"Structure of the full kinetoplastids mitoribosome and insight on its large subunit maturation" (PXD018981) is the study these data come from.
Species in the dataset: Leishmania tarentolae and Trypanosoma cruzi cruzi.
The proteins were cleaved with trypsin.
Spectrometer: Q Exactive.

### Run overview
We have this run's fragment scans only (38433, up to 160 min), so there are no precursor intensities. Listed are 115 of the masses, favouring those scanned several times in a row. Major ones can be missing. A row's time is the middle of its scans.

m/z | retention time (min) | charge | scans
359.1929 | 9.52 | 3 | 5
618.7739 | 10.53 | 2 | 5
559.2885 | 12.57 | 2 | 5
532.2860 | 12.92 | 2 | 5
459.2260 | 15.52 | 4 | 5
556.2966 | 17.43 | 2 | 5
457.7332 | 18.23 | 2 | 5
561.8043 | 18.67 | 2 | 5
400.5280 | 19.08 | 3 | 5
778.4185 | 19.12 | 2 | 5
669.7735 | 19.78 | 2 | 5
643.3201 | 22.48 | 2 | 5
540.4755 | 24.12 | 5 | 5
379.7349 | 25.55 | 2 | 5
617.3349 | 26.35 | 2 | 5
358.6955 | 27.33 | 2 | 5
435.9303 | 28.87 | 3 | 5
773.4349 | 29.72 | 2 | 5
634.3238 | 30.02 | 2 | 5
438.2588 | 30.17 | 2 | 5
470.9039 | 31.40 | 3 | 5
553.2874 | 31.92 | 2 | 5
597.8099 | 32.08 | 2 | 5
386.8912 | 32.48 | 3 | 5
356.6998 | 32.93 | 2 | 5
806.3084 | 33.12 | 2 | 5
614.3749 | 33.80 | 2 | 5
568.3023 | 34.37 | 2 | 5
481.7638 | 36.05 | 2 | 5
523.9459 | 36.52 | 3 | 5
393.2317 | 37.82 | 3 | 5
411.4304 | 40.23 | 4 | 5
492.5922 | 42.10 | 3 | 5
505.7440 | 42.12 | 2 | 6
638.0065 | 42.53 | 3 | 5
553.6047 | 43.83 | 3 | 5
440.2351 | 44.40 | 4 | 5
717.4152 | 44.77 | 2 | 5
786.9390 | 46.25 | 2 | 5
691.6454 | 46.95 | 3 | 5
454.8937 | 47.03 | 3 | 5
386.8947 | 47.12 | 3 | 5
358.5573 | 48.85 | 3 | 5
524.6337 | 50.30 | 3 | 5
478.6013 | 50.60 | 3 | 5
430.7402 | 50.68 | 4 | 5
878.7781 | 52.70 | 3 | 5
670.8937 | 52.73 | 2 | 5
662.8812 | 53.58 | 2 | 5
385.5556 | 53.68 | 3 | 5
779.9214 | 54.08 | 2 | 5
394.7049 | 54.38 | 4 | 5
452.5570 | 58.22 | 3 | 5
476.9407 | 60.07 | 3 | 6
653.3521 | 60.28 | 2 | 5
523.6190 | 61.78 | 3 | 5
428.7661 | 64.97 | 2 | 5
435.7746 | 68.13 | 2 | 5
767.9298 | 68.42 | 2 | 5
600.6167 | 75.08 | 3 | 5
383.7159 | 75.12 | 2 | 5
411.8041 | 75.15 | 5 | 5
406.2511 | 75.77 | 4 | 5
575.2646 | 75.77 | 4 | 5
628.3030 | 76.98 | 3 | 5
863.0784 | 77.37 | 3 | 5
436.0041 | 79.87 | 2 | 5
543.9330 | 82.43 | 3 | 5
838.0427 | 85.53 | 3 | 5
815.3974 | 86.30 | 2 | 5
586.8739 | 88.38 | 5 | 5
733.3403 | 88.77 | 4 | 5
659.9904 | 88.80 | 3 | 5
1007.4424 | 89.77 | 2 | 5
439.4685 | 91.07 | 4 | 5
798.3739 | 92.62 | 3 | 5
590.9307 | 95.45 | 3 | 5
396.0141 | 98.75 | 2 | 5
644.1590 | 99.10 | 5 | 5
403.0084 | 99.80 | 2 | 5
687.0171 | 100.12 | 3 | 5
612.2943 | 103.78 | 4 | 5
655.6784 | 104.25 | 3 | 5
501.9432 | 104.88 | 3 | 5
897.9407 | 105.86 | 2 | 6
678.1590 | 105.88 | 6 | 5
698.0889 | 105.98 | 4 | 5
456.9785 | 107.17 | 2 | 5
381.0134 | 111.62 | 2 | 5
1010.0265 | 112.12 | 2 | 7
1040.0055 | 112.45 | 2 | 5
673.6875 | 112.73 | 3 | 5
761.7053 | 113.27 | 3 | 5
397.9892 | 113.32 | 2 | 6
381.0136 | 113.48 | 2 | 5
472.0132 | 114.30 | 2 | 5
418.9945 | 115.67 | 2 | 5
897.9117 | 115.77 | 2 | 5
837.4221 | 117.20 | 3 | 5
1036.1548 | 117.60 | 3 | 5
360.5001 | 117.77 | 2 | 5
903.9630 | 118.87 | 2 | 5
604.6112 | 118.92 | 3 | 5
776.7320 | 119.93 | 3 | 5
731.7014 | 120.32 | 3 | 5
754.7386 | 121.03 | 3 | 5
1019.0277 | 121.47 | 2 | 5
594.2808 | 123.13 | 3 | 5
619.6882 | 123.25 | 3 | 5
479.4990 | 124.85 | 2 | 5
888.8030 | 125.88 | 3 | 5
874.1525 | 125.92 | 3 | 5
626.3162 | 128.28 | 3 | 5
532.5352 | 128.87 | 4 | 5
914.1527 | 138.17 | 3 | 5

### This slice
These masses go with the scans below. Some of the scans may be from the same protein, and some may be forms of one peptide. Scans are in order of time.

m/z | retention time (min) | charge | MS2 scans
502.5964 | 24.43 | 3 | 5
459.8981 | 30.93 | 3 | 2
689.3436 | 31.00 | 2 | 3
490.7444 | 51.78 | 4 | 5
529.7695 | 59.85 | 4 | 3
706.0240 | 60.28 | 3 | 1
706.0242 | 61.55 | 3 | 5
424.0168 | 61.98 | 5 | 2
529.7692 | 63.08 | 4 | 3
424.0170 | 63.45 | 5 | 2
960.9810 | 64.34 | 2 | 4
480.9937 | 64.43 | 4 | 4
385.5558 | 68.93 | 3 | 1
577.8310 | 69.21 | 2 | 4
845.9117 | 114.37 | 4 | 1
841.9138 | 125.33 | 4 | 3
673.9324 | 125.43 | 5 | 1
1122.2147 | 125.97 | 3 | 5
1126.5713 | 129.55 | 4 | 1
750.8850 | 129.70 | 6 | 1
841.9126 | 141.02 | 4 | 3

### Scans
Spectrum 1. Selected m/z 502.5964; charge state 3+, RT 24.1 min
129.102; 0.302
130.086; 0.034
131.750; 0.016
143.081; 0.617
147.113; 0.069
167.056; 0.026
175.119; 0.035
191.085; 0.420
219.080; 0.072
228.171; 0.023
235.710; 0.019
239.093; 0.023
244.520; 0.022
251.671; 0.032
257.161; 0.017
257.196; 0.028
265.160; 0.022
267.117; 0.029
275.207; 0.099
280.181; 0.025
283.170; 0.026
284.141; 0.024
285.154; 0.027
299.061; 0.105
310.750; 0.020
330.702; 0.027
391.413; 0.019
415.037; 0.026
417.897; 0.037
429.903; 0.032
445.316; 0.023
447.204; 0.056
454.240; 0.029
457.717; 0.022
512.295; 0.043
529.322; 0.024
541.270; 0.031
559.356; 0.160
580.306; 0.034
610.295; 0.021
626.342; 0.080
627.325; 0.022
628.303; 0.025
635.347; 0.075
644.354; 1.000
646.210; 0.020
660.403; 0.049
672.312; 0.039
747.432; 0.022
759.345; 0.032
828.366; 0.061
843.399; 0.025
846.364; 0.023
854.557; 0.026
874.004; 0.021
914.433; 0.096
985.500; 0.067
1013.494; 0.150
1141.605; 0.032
Proposed sequence: SMPRAESSTGGAVKK, confident, 99%
From: Uncharacterized protein (ECC02_004773, A0A7J6Y819, Trypanosoma cruzi)
Explained peaks: 147.113 = y1 +K | 275.207 = y2 +K | 445.316 = y4 +AV | 251.671 = y5++ +G | 559.356 = y6 +G | 280.181 = y6++ | 660.403 = y7 +T | 330.702 = y7++ | 747.432 = y8 +S | 644.354 = y13++ | 429.903 = y13+++ | 219.080 = b2 +SM | 672.312 = b6 | 759.345 = b7 +S | 129.102 = y1-H2O | 130.086 = y1-NH3 | 257.196 = y2-H2O | 635.347 = y13-H2O++ | 828.366 = b8-H2O | 191.085 = a2 | 228.171 = internal VK | 285.154 = internal GGAV | 454.240 = internal PRAE | 541.270 = internal PRAES | 628.303 = internal PRAESS

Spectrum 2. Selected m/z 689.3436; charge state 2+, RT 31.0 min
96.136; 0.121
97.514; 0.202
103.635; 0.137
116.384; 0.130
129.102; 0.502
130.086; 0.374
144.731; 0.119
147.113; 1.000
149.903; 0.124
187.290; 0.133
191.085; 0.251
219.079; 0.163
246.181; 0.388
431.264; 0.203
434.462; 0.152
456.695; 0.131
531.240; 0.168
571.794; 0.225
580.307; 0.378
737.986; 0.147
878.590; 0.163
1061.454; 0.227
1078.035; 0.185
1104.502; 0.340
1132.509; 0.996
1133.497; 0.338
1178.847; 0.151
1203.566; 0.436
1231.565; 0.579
Relative to scan 1, this peptide measures about 128.09 Da lighter. Shared peaks include that scan's b2 and y1. Shifted by that mass, divided by the ion's charge: scan 1's y6 to 431.264 (y5 here), y13++ to 580.307 (y12++ here).
Proposed sequence: SMPRAESSTGGAVK, probable, 90%
From: Uncharacterized protein (ECC02_004773, A0A7J6Y819, Trypanosoma cruzi)
Explained peaks: 147.113 = y1 +K | 246.181 = y2 +V | 431.264 = y5 +GGA | 580.307 = y12++ | 219.079 = b2 +SM | 1061.454 = b11 | 531.240 = b11++ | 1132.509 = b12 +A | 1231.565 = b13 +V | 129.102 = y1-H2O | 130.086 = y1-NH3 | 571.794 = y12-NH3++ | 191.085 = a2

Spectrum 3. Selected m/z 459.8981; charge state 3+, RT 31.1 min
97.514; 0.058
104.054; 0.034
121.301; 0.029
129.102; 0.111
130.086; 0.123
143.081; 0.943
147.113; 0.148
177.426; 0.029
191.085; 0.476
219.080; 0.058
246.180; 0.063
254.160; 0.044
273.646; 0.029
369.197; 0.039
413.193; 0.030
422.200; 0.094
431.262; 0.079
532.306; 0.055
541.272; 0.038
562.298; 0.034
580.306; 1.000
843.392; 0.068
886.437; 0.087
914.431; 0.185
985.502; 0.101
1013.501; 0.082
The same neutral mass as scan 2, at another charge and at about the same time. Recurring here: scan 2's b2, y1, y2, y5 and y12++.
Proposed sequence: SMPRAESSTGGAVK, probable, 90%
From: Uncharacterized protein (ECC02_004773, A0A7J6Y819, Trypanosoma cruzi)
Explained peaks: 147.113 = y1 +K | 246.180 = y2 +V | 431.262 = y5 +GGA | 532.306 = y6 +T | 580.306 = y12++ | 219.080 = b2 +SM | 129.102 = y1-H2O | 130.086 = y1-NH3 | 191.085 = a2 | 254.160 = internal PR | 541.272 = internal PRAES | 104.054 = M immonium

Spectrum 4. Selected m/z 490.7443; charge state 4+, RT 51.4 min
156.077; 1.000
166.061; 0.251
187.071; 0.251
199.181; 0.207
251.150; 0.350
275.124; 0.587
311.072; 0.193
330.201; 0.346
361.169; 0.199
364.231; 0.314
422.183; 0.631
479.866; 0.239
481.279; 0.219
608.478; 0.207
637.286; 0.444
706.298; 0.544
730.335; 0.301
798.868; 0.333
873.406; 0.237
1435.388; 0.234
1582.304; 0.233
Proposed sequence: ILHHSVTSEIHGGGGGQHH, probable, 90%
From: Uncharacterized protein (ECC02_004773, A0A7J6Y819, Trypanosoma cruzi)
Explained peaks: 156.077 = y1 +H | 706.298 = y8 | 422.183 = y9++ +H | 637.286 = y13++ | 730.335 = y15++ +SV | 798.868 = y16++ +H | 364.231 = b3 +ILH | 251.150 = b4++ +H | 275.124 = y2-H2O | 199.181 = a2

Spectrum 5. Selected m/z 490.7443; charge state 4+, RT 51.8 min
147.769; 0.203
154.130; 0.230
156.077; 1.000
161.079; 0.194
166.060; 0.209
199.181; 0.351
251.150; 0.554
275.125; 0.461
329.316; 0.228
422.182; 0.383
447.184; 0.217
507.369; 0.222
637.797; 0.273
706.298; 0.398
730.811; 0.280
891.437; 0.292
The same precursor as scan 4 and at about the same time. Shared peaks include scan 4's b4++, y1, y8 and y9++.
Proposed sequence: ILHHSVTSEIHGGGGGQHH, possible, 60%
From: Uncharacterized protein (ECC02_004773, A0A7J6Y819, Trypanosoma cruzi), if the peptide is right
Explained peaks: 156.077 = y1 +H | 706.298 = y8 | 422.182 = y9++ +H | 251.150 = b4++ | 275.125 = y2-H2O | 199.181 = a2

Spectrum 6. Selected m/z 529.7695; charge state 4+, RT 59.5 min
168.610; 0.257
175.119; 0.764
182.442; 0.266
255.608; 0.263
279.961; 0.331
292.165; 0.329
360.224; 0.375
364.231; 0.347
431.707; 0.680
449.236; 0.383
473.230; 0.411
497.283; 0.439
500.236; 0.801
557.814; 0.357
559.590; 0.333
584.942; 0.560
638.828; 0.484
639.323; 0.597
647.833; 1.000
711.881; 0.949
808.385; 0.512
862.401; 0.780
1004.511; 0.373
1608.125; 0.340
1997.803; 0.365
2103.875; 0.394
Compared with scan 4, this peptide measures about 156.10 Da heavier. The peaks in common include scan 4's b3. Shifted by that mass, divided by the ion's charge: that scan's y8 to 862.401 (y9 here), y9++ to 500.236 (y10++ here), y15++ to 808.385 (y16++ here).
Proposed sequence: ILHHSVTSEIHGGGGGQHHR, probable, 90%
From: Uncharacterized protein (ECC02_004773, A0A7J6Y819, Trypanosoma cruzi)
Explained peaks: 175.119 = y1 +R | 449.236 = y3 +HH | 862.401 = y9 | 431.707 = y9++ | 500.236 = y10++ +H | 808.385 = y16++ | 584.942 = y17+++ +H | 364.231 = b3 +ILH | 1004.511 = b9

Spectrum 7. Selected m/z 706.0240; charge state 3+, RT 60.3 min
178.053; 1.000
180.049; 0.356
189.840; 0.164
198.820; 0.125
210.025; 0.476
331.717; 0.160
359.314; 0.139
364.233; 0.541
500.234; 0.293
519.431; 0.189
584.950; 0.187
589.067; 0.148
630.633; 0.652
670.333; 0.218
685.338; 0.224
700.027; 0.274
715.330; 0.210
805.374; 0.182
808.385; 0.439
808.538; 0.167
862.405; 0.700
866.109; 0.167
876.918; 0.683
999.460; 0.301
The same neutral mass as scan 6, in a different charge state. The peaks in common include that scan's b3, y9, y10++, y16++ and y17+++.
Proposed sequence: ILHHSVTSEIHGGGGGQHHR, probable, 90%
From: Uncharacterized protein (ECC02_004773, A0A7J6Y819, Trypanosoma cruzi)
Explained peaks: 805.374 = y8 | 862.405 = y9 +G | 999.460 = y10 +H | 500.234 = y10++ | 715.330 = y14++ | 808.385 = y16++ +SV | 876.918 = y17++ +H | 584.950 = y17+++ | 630.633 = y18+++ +H | 364.233 = b3 +ILH | 700.027 = parent-H2O+++

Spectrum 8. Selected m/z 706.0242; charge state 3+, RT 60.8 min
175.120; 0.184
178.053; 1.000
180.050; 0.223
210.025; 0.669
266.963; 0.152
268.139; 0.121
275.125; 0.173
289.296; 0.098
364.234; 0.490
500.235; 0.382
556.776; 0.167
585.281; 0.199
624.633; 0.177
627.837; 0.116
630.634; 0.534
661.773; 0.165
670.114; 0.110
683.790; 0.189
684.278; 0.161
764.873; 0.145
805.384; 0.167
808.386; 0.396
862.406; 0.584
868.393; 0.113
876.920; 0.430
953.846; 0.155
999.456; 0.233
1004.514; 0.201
The same precursor as scan 7. The peaks in common include scan 7's b3, y8, y9, y10, y10++, y16++, y17++ and y18+++.
Proposed sequence: ILHHSVTSEIHGGGGGQHHR, probable, 90%
From: Uncharacterized protein (ECC02_004773, A0A7J6Y819, Trypanosoma cruzi)
Explained peaks: 175.120 = y1 +R | 805.384 = y8 | 862.406 = y9 +G | 999.456 = y10 +H | 500.235 = y10++ | 556.776 = y11++ +I | 764.873 = y15++ | 808.386 = y16++ +S | 876.920 = y17++ +H | 630.634 = y18+++ +H | 364.234 = b3 +ILH | 1004.514 = b9 | 627.837 = b11++ +IH | 868.393 = y17-NH3++ | 275.125 = internal HH

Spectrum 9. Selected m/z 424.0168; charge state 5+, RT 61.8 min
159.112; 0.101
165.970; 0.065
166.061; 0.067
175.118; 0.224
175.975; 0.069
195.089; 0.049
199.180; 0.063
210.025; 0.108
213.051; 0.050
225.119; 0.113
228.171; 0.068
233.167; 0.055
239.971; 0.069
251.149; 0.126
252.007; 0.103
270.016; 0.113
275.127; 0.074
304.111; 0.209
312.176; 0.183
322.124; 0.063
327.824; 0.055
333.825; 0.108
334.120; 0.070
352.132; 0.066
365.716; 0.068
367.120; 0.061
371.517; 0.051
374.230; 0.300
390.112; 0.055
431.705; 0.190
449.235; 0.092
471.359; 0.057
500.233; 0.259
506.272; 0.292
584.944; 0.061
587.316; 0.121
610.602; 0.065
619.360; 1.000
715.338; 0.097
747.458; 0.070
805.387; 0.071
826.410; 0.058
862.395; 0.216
The same neutral mass as scan 6, at another charge, but 2 min later. Recurring here: that scan's y1, y3, y9, y9++, y10++ and y17+++.
Proposed sequence: ILHHSVTSEIHGGGGGQHHR, confident, 99%
From: Uncharacterized protein (ECC02_004773, A0A7J6Y819, Trypanosoma cruzi)
Explained peaks: 175.118 = y1 +R | 312.176 = y2 +H | 449.235 = y3 +H | 225.119 = y3++ | 805.387 = y8 | 862.395 = y9 +G | 431.705 = y9++ | 500.233 = y10++ +H | 333.825 = y10+++ | 371.517 = y11+++ +I | 715.338 = y14++ +TSE | 584.944 = y17+++ +HSV | 251.149 = b4++ | 199.180 = a2

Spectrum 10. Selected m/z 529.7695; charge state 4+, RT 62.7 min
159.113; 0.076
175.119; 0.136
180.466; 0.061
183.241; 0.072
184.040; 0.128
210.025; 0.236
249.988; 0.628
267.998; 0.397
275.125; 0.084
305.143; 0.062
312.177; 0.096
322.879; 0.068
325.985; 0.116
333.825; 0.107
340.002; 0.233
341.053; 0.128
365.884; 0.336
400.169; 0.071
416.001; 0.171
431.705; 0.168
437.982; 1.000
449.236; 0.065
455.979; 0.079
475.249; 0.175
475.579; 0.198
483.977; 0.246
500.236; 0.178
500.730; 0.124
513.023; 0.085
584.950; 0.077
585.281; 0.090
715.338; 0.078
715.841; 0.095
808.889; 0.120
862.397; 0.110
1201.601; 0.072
The same precursor as scan 6, but 3 min later. Recurring here: scan 6's y1, y3, y9, y9++, y10++ and y17+++.
Proposed sequence: ILHHSVTSEIHGGGGGQHHR, probable, 90%
From: Uncharacterized protein (ECC02_004773, A0A7J6Y819, Trypanosoma cruzi)
Explained peaks: 175.119 = y1 +R | 312.177 = y2 +H | 449.236 = y3 +H | 862.397 = y9 | 431.705 = y9++ | 500.236 = y10++ +H | 333.825 = y10+++ | 715.338 = y14++ | 584.950 = y17+++ +HSV | 585.281 = y17+++ iso1 | 715.841 = y14++ iso1

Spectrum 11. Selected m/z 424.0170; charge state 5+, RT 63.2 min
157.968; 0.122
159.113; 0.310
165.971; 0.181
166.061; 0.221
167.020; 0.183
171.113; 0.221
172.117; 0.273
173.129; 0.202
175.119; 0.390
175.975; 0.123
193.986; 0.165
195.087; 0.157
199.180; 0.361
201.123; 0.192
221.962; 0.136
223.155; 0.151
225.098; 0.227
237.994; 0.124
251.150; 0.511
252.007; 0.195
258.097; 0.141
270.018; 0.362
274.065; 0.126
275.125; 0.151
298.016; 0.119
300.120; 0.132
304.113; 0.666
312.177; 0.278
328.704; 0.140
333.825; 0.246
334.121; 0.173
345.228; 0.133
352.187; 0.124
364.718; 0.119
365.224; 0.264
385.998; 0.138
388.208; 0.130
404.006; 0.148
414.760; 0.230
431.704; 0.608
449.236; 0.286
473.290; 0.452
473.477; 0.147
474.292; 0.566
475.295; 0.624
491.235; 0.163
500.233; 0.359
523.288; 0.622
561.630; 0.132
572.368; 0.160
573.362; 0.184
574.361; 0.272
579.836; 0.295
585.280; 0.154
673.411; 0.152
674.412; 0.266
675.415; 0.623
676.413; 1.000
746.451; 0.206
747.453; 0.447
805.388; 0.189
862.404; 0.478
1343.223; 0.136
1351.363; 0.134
Same neutral mass as scan 6, at another charge, but 4 min later. Recurring here: scan 6's y1, y3, y9, y9++ and y10++.
Proposed sequence: ILHHSVTSEIHGGGGGQHHR, probable, 90%
From: Uncharacterized protein (ECC02_004773, A0A7J6Y819, Trypanosoma cruzi)
Explained peaks: 175.119 = y1 +R | 312.177 = y2 +H | 449.236 = y3 +H | 805.388 = y8 | 862.404 = y9 +G | 431.704 = y9++ | 500.233 = y10++ +H | 333.825 = y10+++ | 251.150 = b4++ | 199.180 = a2 | 388.208 = internal LHH

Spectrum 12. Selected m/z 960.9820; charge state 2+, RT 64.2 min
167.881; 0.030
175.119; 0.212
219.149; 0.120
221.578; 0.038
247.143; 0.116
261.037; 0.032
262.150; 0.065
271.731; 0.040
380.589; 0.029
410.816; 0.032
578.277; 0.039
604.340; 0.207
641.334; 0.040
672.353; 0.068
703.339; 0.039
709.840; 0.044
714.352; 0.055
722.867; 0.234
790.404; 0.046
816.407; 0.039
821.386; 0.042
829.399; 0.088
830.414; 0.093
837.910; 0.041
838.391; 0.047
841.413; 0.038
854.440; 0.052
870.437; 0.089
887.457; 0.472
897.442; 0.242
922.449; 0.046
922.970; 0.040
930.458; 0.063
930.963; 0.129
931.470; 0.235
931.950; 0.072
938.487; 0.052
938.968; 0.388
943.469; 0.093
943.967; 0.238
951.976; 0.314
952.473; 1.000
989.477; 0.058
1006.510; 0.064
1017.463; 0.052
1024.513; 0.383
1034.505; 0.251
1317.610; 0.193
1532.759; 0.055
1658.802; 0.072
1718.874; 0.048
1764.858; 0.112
Proposed sequence: FVTETYRHPGETLQSR, confident, 99%
From: Uncharacterized protein (ECC02_004773, A0A7J6Y819, Trypanosoma cruzi)
Explained peaks: 175.119 = y1 +R | 262.150 = y2 +S | 604.340 = y5 +TLQ | 790.404 = y7 +GE | 887.457 = y8 +P | 1024.513 = y9 +H | 722.867 = y12++ +TYR | 837.910 = y14++ +TE | 247.143 = b2 +FV | 578.277 = b5 +TET | 897.442 = b7 +YR | 1034.505 = b8 +H | 1317.610 = b11 +PGE | 709.840 = b12++ +T | 830.414 = b14++ +LQ | 870.437 = y8-NH3 | 1006.510 = y9-H2O | 714.352 = y12-NH3++ | 829.399 = y14-NH3++ | 219.149 = a2 | 951.976 = parent-H2O++ | 952.473 = parent-NH3++

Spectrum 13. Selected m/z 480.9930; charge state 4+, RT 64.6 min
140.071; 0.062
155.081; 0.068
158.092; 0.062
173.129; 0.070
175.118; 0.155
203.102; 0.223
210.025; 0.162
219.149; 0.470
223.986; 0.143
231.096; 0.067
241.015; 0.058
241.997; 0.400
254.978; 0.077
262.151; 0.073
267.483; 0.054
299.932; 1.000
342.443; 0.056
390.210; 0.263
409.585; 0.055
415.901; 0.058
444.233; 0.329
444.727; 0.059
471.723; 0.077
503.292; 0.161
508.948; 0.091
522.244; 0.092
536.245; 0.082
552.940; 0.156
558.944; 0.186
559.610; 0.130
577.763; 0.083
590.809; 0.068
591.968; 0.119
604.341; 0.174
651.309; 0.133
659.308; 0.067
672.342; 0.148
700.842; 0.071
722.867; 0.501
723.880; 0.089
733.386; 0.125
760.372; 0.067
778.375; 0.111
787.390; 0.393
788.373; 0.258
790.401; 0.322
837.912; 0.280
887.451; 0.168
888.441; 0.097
The same neutral mass as scan 12, at another charge and at about the same time. Recurring here: that scan's y1, y2, y5, y7, y8, y12++ and y14++.
Proposed sequence: FVTETYRHPGETLQSR, confident, 99%
From: Uncharacterized protein (ECC02_004773, A0A7J6Y819, Trypanosoma cruzi)
Explained peaks: 175.118 = y1 +R | 262.151 = y2 +S | 390.210 = y3 +Q | 503.292 = y4 +L | 604.341 = y5 +T | 733.386 = y6 +E | 790.401 = y7 +G | 887.451 = y8 +P | 444.233 = y8++ | 590.809 = y10++ +RH | 672.342 = y11++ +Y | 722.867 = y12++ +T | 787.390 = y13++ +E | 837.912 = y14++ +T | 558.944 = y14+++ | 591.968 = y15+++ +V | 659.308 = b11++ | 158.092 = y1-NH3 | 778.375 = y13-H2O++ | 219.149 = a2 | 155.081 = internal PG | 203.102 = internal TE-CO | 231.096 = internal TE

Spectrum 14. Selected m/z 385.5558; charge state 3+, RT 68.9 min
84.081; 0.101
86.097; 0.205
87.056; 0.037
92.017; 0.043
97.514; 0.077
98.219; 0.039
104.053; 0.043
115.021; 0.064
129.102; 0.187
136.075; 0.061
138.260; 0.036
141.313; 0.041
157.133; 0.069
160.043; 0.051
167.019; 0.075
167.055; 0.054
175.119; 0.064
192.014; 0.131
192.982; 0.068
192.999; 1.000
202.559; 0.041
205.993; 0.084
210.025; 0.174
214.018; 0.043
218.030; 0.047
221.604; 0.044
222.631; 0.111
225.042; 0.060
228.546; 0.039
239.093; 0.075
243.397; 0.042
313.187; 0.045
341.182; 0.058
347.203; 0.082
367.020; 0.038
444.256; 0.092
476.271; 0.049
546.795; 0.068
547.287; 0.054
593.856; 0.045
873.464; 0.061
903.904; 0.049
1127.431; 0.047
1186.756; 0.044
Proposed sequence: ALPSGVVSPTAR, probable, 90%
From: Uncharacterized protein (ECC02_004773, A0A7J6Y819, Trypanosoma cruzi)
Explained peaks: 175.119 = y1 +R | 347.203 = y3 +TA | 444.256 = y4 +P | 222.631 = y4++ | 157.133 = a2 | 86.097 = L/I immonium

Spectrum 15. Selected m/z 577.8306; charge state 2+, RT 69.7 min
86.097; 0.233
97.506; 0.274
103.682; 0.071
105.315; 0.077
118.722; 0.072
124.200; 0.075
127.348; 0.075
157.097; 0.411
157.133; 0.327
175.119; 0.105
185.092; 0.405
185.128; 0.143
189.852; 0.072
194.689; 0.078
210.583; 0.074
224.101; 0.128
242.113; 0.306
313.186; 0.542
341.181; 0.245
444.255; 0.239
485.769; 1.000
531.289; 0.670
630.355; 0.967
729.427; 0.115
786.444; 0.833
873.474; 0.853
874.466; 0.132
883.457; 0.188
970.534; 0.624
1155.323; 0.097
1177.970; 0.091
Proposed sequence: ALPSGVVSPTAR, confident, 99%
From: Uncharacterized protein (ECC02_004773, A0A7J6Y819, Trypanosoma cruzi)
Explained peaks: 175.119 = y1 +R | 444.255 = y4 +PTA | 531.289 = y5 +S | 630.355 = y6 +V | 729.427 = y7 +V | 786.444 = y8 +G | 873.474 = y9 +S | 970.534 = y10 +P | 485.769 = y10++ | 185.128 = b2 +AL | 157.133 = a2 | 157.097 = internal GV | 185.092 = internal PS | 224.101 = internal PSG-H2O | 242.113 = internal PSG | 341.181 = internal PSGV | 86.097 = L/I immonium

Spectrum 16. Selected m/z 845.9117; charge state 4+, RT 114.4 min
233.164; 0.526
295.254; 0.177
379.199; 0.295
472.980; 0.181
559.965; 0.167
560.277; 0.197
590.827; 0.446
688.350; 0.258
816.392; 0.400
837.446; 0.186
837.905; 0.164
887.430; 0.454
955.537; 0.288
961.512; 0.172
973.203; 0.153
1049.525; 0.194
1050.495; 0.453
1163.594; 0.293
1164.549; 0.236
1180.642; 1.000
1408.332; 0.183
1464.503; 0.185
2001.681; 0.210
Proposed sequence: FLAM(ox)QPIHTEVSAKEDFQEIYAQQQEQR, possible, 60%
From: Uncharacterized protein (ECC02_004773, A0A7J6Y819, Trypanosoma cruzi), if the peptide is right
Explained peaks: 560.277 = y4 | 816.392 = y6 +QQ | 887.430 = y7 +A | 1050.495 = y8 +Y | 1163.594 = y9 +I | 233.164 = a2

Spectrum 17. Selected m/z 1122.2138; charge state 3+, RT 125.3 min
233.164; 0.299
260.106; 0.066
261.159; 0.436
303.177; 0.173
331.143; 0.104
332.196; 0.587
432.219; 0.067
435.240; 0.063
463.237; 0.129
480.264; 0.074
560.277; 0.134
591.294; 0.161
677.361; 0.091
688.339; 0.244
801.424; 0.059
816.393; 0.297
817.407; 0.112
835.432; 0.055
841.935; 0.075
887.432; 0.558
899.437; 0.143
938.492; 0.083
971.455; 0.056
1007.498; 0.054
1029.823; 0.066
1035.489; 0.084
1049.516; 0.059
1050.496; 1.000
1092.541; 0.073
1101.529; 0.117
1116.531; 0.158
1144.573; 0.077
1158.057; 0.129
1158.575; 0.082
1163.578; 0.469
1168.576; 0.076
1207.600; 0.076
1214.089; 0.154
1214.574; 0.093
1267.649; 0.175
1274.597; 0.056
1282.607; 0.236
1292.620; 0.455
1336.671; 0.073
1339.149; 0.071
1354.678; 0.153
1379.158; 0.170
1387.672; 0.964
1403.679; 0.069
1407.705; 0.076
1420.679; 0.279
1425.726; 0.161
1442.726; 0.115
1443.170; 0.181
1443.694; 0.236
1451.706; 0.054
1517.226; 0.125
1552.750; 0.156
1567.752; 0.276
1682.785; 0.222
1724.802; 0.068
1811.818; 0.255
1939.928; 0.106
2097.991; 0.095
Proposed sequence: FLAMQPIHTEVSAKEDFQEIYAQQQEQR, confident, 99%
From: Uncharacterized protein (ECC02_004773, A0A7J6Y819, Trypanosoma cruzi)
Explained peaks: 303.177 = y2 +QR | 432.219 = y3 +E | 560.277 = y4 +Q | 816.393 = y6 +QQ | 887.432 = y7 +A | 1050.496 = y8 +Y | 1163.578 = y9 +I | 1292.620 = y10 +E | 1420.679 = y11 +Q | 1567.752 = y12 +F | 1682.785 = y13 +D | 1811.818 = y14 +E | 1939.928 = y15 +K | 2097.991 = y17 +SA | 1214.089 = y20++ +TEV | 1282.607 = y21++ +H | 1387.672 = y23++ +PI | 1451.706 = y24++ +Q | 1517.226 = y25++ +M | 1552.750 = y26++ +A | 1035.489 = y26+++ | 261.159 = b2 +FL | 332.196 = b3 +A | 463.237 = b4 +M | 591.294 = b5 +Q | 688.339 = b6 +P | 801.424 = b7 +I | 938.492 = b8 +H | 1168.576 = b10 +TE | 1267.649 = b11 +V | 1354.678 = b12 +S | 1425.726 = b13 +A | 841.935 = b15++ +KE | 899.437 = b16++ +D | 1101.529 = b19++ +FQE | 1158.057 = b20++ +I | 1339.149 = b23++ +YAQ | 1274.597 = y10-H2O | 1379.158 = y23-NH3++ | 1443.170 = y24-NH3++ | 1336.671 = b12-H2O | 1407.705 = b13-H2O | 233.164 = a2 | 435.240 = a4 | 1116.531 = parent-NH3+++ | 260.106 = internal MQ | 331.143 = internal AMQ | 677.361 = internal PIHTEV

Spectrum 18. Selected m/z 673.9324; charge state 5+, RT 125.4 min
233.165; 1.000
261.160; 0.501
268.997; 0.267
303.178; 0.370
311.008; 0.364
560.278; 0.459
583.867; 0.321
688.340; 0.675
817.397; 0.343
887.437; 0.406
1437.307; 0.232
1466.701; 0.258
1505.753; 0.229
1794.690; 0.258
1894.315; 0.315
Proposed sequence: FLAMQPIHTEVSAKEDFQEIYAQQQEQR with an M+1 precursor, possible, 60%
From: Uncharacterized protein (ECC02_004773, A0A7J6Y819, Trypanosoma cruzi), if the peptide is right
Explained peaks: 303.178 = y2 +QR | 560.278 = y4 +QE | 887.437 = y7 +AQQ | 261.160 = b2 +FL | 233.165 = a2

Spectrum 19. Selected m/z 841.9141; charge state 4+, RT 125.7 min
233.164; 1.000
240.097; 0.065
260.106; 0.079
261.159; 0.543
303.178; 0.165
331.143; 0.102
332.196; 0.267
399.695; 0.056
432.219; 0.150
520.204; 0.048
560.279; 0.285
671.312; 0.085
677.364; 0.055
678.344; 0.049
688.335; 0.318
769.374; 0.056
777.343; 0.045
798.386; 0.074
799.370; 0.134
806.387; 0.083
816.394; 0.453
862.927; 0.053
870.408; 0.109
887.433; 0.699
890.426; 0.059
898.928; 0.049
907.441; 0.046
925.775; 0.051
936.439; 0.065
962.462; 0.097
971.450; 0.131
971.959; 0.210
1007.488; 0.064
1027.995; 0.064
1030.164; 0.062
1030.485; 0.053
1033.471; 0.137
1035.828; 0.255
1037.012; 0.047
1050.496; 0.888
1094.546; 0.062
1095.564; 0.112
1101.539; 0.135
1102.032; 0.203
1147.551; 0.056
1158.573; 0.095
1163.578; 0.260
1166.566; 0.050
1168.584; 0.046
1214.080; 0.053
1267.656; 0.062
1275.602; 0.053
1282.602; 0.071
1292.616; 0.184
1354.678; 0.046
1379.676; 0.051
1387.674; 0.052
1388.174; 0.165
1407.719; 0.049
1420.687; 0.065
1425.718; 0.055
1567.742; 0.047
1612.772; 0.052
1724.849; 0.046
Same neutral mass as scan 17, at another charge and at about the same time. The peaks in common include that scan's y8, y9, y10, y11, y12, y20++, y21++ and y23++.
Proposed sequence: FLAMQPIHTEVSAKEDFQEIYAQQQEQR, confident, 99%
From: Uncharacterized protein (ECC02_004773, A0A7J6Y819, Trypanosoma cruzi)
Explained peaks: 303.178 = y2 +QR | 432.219 = y3 +E | 560.279 = y4 +Q | 816.394 = y6 +QQ | 887.433 = y7 +A | 1050.496 = y8 +Y | 1163.578 = y9 +I | 1292.616 = y10 +E | 1420.687 = y11 +Q | 1567.742 = y12 +F | 1214.080 = y20++ | 1282.602 = y21++ +H | 1387.674 = y23++ +PI | 261.159 = b2 +FL | 332.196 = b3 +A | 1168.584 = b10 | 1267.656 = b11 +V | 1354.678 = b12 +S | 1425.718 = b13 +A | 1037.012 = b18++ | 1101.539 = b19++ +E | 798.386 = y6-H2O | 799.370 = y6-NH3 | 399.695 = y6-H2O++ | 870.408 = y7-NH3 | 1033.471 = y8-NH3 | 1275.602 = y10-NH3 | 671.312 = b6-NH3 | 1407.719 = b13-H2O | 890.426 = b16-H2O++ | 1027.995 = b18-H2O++ | 233.164 = a2 | 260.106 = internal MQ | 331.143 = internal AMQ | 520.204 = internal EDFQ | 677.364 = internal PIHTEV | 1102.032 = b19++ iso1 | 1388.174 = y23++ iso1

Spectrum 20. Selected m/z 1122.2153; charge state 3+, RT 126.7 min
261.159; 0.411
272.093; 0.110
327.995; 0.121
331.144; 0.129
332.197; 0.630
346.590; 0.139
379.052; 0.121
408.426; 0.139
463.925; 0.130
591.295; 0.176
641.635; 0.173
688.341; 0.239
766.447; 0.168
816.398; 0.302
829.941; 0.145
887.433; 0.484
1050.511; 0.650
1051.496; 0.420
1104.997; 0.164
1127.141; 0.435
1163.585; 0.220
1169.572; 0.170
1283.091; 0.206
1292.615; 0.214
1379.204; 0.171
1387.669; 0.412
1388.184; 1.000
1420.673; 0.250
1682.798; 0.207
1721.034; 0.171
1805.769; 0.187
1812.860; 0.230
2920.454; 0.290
The same neutral mass as scan 19, in a different charge state. Shared peaks include scan 19's b3, y6, y7, y8, y9, y10, y11 and y23++.
Proposed sequence: FLAMQPIHTEVSAKEDFQEIYAQQQEQR, probable, 90%
From: Uncharacterized protein (ECC02_004773, A0A7J6Y819, Trypanosoma cruzi)
Explained peaks: 816.398 = y6 | 887.433 = y7 +A | 1050.511 = y8 +Y | 1163.585 = y9 +I | 1292.615 = y10 +E | 1420.673 = y11 +Q | 1682.798 = y13 +DF | 1387.669 = y23++ | 261.159 = b2 +FL | 332.197 = b3 +A | 591.295 = b5 +MQ | 688.341 = b6 +P | 331.144 = internal AMQ

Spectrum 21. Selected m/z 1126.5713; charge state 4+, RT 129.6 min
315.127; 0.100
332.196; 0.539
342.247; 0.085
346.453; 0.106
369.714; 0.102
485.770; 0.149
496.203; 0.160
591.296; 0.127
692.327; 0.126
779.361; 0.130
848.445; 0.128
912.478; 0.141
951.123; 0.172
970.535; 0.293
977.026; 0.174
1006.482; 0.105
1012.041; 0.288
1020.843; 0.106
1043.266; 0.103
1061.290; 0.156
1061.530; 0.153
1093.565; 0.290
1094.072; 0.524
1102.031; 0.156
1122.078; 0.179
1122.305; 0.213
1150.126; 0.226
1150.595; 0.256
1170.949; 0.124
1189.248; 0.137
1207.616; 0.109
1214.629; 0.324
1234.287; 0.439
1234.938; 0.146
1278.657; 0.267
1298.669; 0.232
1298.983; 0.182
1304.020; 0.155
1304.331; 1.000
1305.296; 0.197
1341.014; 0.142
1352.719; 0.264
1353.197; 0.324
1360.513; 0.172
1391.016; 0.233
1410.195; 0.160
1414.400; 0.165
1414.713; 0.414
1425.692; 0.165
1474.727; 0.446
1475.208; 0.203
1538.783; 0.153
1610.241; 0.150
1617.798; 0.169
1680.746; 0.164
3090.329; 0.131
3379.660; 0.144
Proposed sequence: FLAMQPIHTEVSAKEDFQ(deam)EIYAQQQEQRALPSGVVSPTAR with an M+2 precursor, probable, 85%
From: Uncharacterized protein (ECC02_004773, A0A7J6Y819, Trypanosoma cruzi)
Explained peaks: 970.535 = y10 | 485.770 = y10++ | 848.445 = y16++ | 912.478 = y17++ +Q | 1012.041 = y19++ +AQ | 1093.565 = y20++ +Y | 1150.126 = y21++ +I | 1214.629 = y22++ +E | 1410.195 = y25++ +DFQ(deam) | 1474.727 = y26++ +E | 1538.783 = y27++ +K | 1617.798 = y29++ +SA | 1234.287 = y33+++ | 1304.331 = y35+++ +PI | 1043.266 = y37++++ +MQ | 332.196 = b3 +FLA | 591.296 = b5 +MQ | 1425.692 = b13 | 1102.031 = b19++ | 1094.072 = y20++ iso1

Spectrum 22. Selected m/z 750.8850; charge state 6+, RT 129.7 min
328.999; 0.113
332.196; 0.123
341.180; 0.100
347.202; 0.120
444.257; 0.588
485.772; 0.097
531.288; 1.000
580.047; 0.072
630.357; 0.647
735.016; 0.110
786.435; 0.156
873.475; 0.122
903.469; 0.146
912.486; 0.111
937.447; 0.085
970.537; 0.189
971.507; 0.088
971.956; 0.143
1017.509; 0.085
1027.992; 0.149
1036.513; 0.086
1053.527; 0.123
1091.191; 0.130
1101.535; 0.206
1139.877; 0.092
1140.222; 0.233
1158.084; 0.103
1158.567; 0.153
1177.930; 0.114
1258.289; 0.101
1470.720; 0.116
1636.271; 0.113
Against scan 15, the neutral mass is about 3345.62 Da heavier. Shared peaks include scan 15's y4, y5, y6, y8, y9, y10 and y10++.
Proposed sequence: FLAMQPIHTEVSAKEDFQEIYAQQQEQRALPSGVVSPTAR, probable, 90%
From: Uncharacterized protein (ECC02_004773, A0A7J6Y819, Trypanosoma cruzi)
Explained peaks: 347.202 = y3 +TAR | 444.257 = y4 +P | 531.288 = y5 +S | 630.357 = y6 +V | 786.435 = y8 +GV | 873.475 = y9 +S | 970.537 = y10 +P | 485.772 = y10++ | 912.486 = y17++ | 332.196 = b3 +FLA | 1101.535 = b19++ | 1158.084 = b20++ +I | 1139.877 = b29+++ | 903.469 = y17-H2O++ | 1027.992 = b18-H2O++ | 341.180 = internal PSGV

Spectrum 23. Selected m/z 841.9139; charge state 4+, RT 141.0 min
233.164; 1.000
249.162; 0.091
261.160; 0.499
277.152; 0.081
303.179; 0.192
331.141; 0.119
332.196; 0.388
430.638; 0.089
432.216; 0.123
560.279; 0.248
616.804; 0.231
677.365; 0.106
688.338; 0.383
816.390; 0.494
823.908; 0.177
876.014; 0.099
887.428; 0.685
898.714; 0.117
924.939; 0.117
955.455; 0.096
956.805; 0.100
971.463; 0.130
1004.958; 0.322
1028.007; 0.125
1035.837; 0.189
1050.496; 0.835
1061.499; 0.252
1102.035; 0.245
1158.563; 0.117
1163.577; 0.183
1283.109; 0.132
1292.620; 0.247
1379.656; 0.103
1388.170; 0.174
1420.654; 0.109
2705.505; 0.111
Same precursor as scan 19, but 15 min later. The peaks in common include scan 19's y2, y3, y4, y6, y7, y8, y9 and y10.
Proposed sequence: FLAMQPIHTEVSAKEDFQEIYAQQQEQR, probable, 90%
From: Uncharacterized protein (ECC02_004773, A0A7J6Y819, Trypanosoma cruzi)
Explained peaks: 303.179 = y2 +QR | 432.216 = y3 +E | 560.279 = y4 +Q | 816.390 = y6 +QQ | 887.428 = y7 +A | 1050.496 = y8 +Y | 1163.577 = y9 +I | 1292.620 = y10 +E | 1420.654 = y11 +Q | 261.160 = b2 +FL | 332.196 = b3 +A | 688.338 = b6 +MQP | 1028.007 = b18-H2O++ | 233.164 = a2 | 277.152 = internal IY | 331.141 = internal AMQ | 677.365 = internal PIHTEV

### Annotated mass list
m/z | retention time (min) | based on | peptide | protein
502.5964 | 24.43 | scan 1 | SMPRAESSTGGAVKK | Uncharacterized protein (A0A7J6Y819)
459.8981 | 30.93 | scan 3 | SMPRAESSTGGAVK | Uncharacterized protein (A0A7J6Y819)
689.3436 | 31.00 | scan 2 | SMPRAESSTGGAVK | Uncharacterized protein (A0A7J6Y819)
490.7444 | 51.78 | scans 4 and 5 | ILHHSVTSEIHGGGGGQHH | Uncharacterized protein (A0A7J6Y819)
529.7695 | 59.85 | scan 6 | ILHHSVTSEIHGGGGGQHHR | Uncharacterized protein (A0A7J6Y819)
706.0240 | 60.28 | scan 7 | ILHHSVTSEIHGGGGGQHHR | Uncharacterized protein (A0A7J6Y819)
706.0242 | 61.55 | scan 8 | ILHHSVTSEIHGGGGGQHHR | Uncharacterized protein (A0A7J6Y819)
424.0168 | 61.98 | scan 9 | ILHHSVTSEIHGGGGGQHHR | Uncharacterized protein (A0A7J6Y819)
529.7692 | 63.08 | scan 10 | ILHHSVTSEIHGGGGGQHHR | Uncharacterized protein (A0A7J6Y819)
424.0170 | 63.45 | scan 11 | ILHHSVTSEIHGGGGGQHHR | Uncharacterized protein (A0A7J6Y819)
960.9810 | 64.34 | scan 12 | FVTETYRHPGETLQSR | Uncharacterized protein (A0A7J6Y819)
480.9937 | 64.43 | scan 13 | FVTETYRHPGETLQSR | Uncharacterized protein (A0A7J6Y819)
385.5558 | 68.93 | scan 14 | ALPSGVVSPTAR | Uncharacterized protein (A0A7J6Y819)
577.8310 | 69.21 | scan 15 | ALPSGVVSPTAR | Uncharacterized protein (A0A7J6Y819)
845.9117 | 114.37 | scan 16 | FLAM(ox)QPIHTEVSAKEDFQEIYAQQQEQR (uncertain) | Uncharacterized protein (A0A7J6Y819), if the peptide is right
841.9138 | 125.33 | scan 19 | FLAMQPIHTEVSAKEDFQEIYAQQQEQR | Uncharacterized protein (A0A7J6Y819)
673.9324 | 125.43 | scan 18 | FLAMQPIHTEVSAKEDFQEIYAQQQEQR with an M+1 precursor (uncertain) | Uncharacterized protein (A0A7J6Y819), if the peptide is right
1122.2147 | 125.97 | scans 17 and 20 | FLAMQPIHTEVSAKEDFQEIYAQQQEQR | Uncharacterized protein (A0A7J6Y819)
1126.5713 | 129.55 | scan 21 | FLAMQPIHTEVSAKEDFQ(deam)EIYAQQQEQRALPSGVVSPTAR with an M+2 precursor | Uncharacterized protein (A0A7J6Y819)
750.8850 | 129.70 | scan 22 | FLAMQPIHTEVSAKEDFQEIYAQQQEQRALPSGVVSPTAR | Uncharacterized protein (A0A7J6Y819)
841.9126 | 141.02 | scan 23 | FLAMQPIHTEVSAKEDFQEIYAQQQEQR | Uncharacterized protein (A0A7J6Y819)

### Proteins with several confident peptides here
- Scans 1, 2, 3, 4, 6, 7, 8, 9, 10, 11, 12, 13, 14, 15, 17, 19, 20, 21, 22 and 23: 8 peptides of Uncharacterized protein (ECC02_004773, A0A7J6Y819, Trypanosoma cruzi). These scans cover residues 552-642 of its 678 residues. Scans 5, 16 and 18 may belong here too.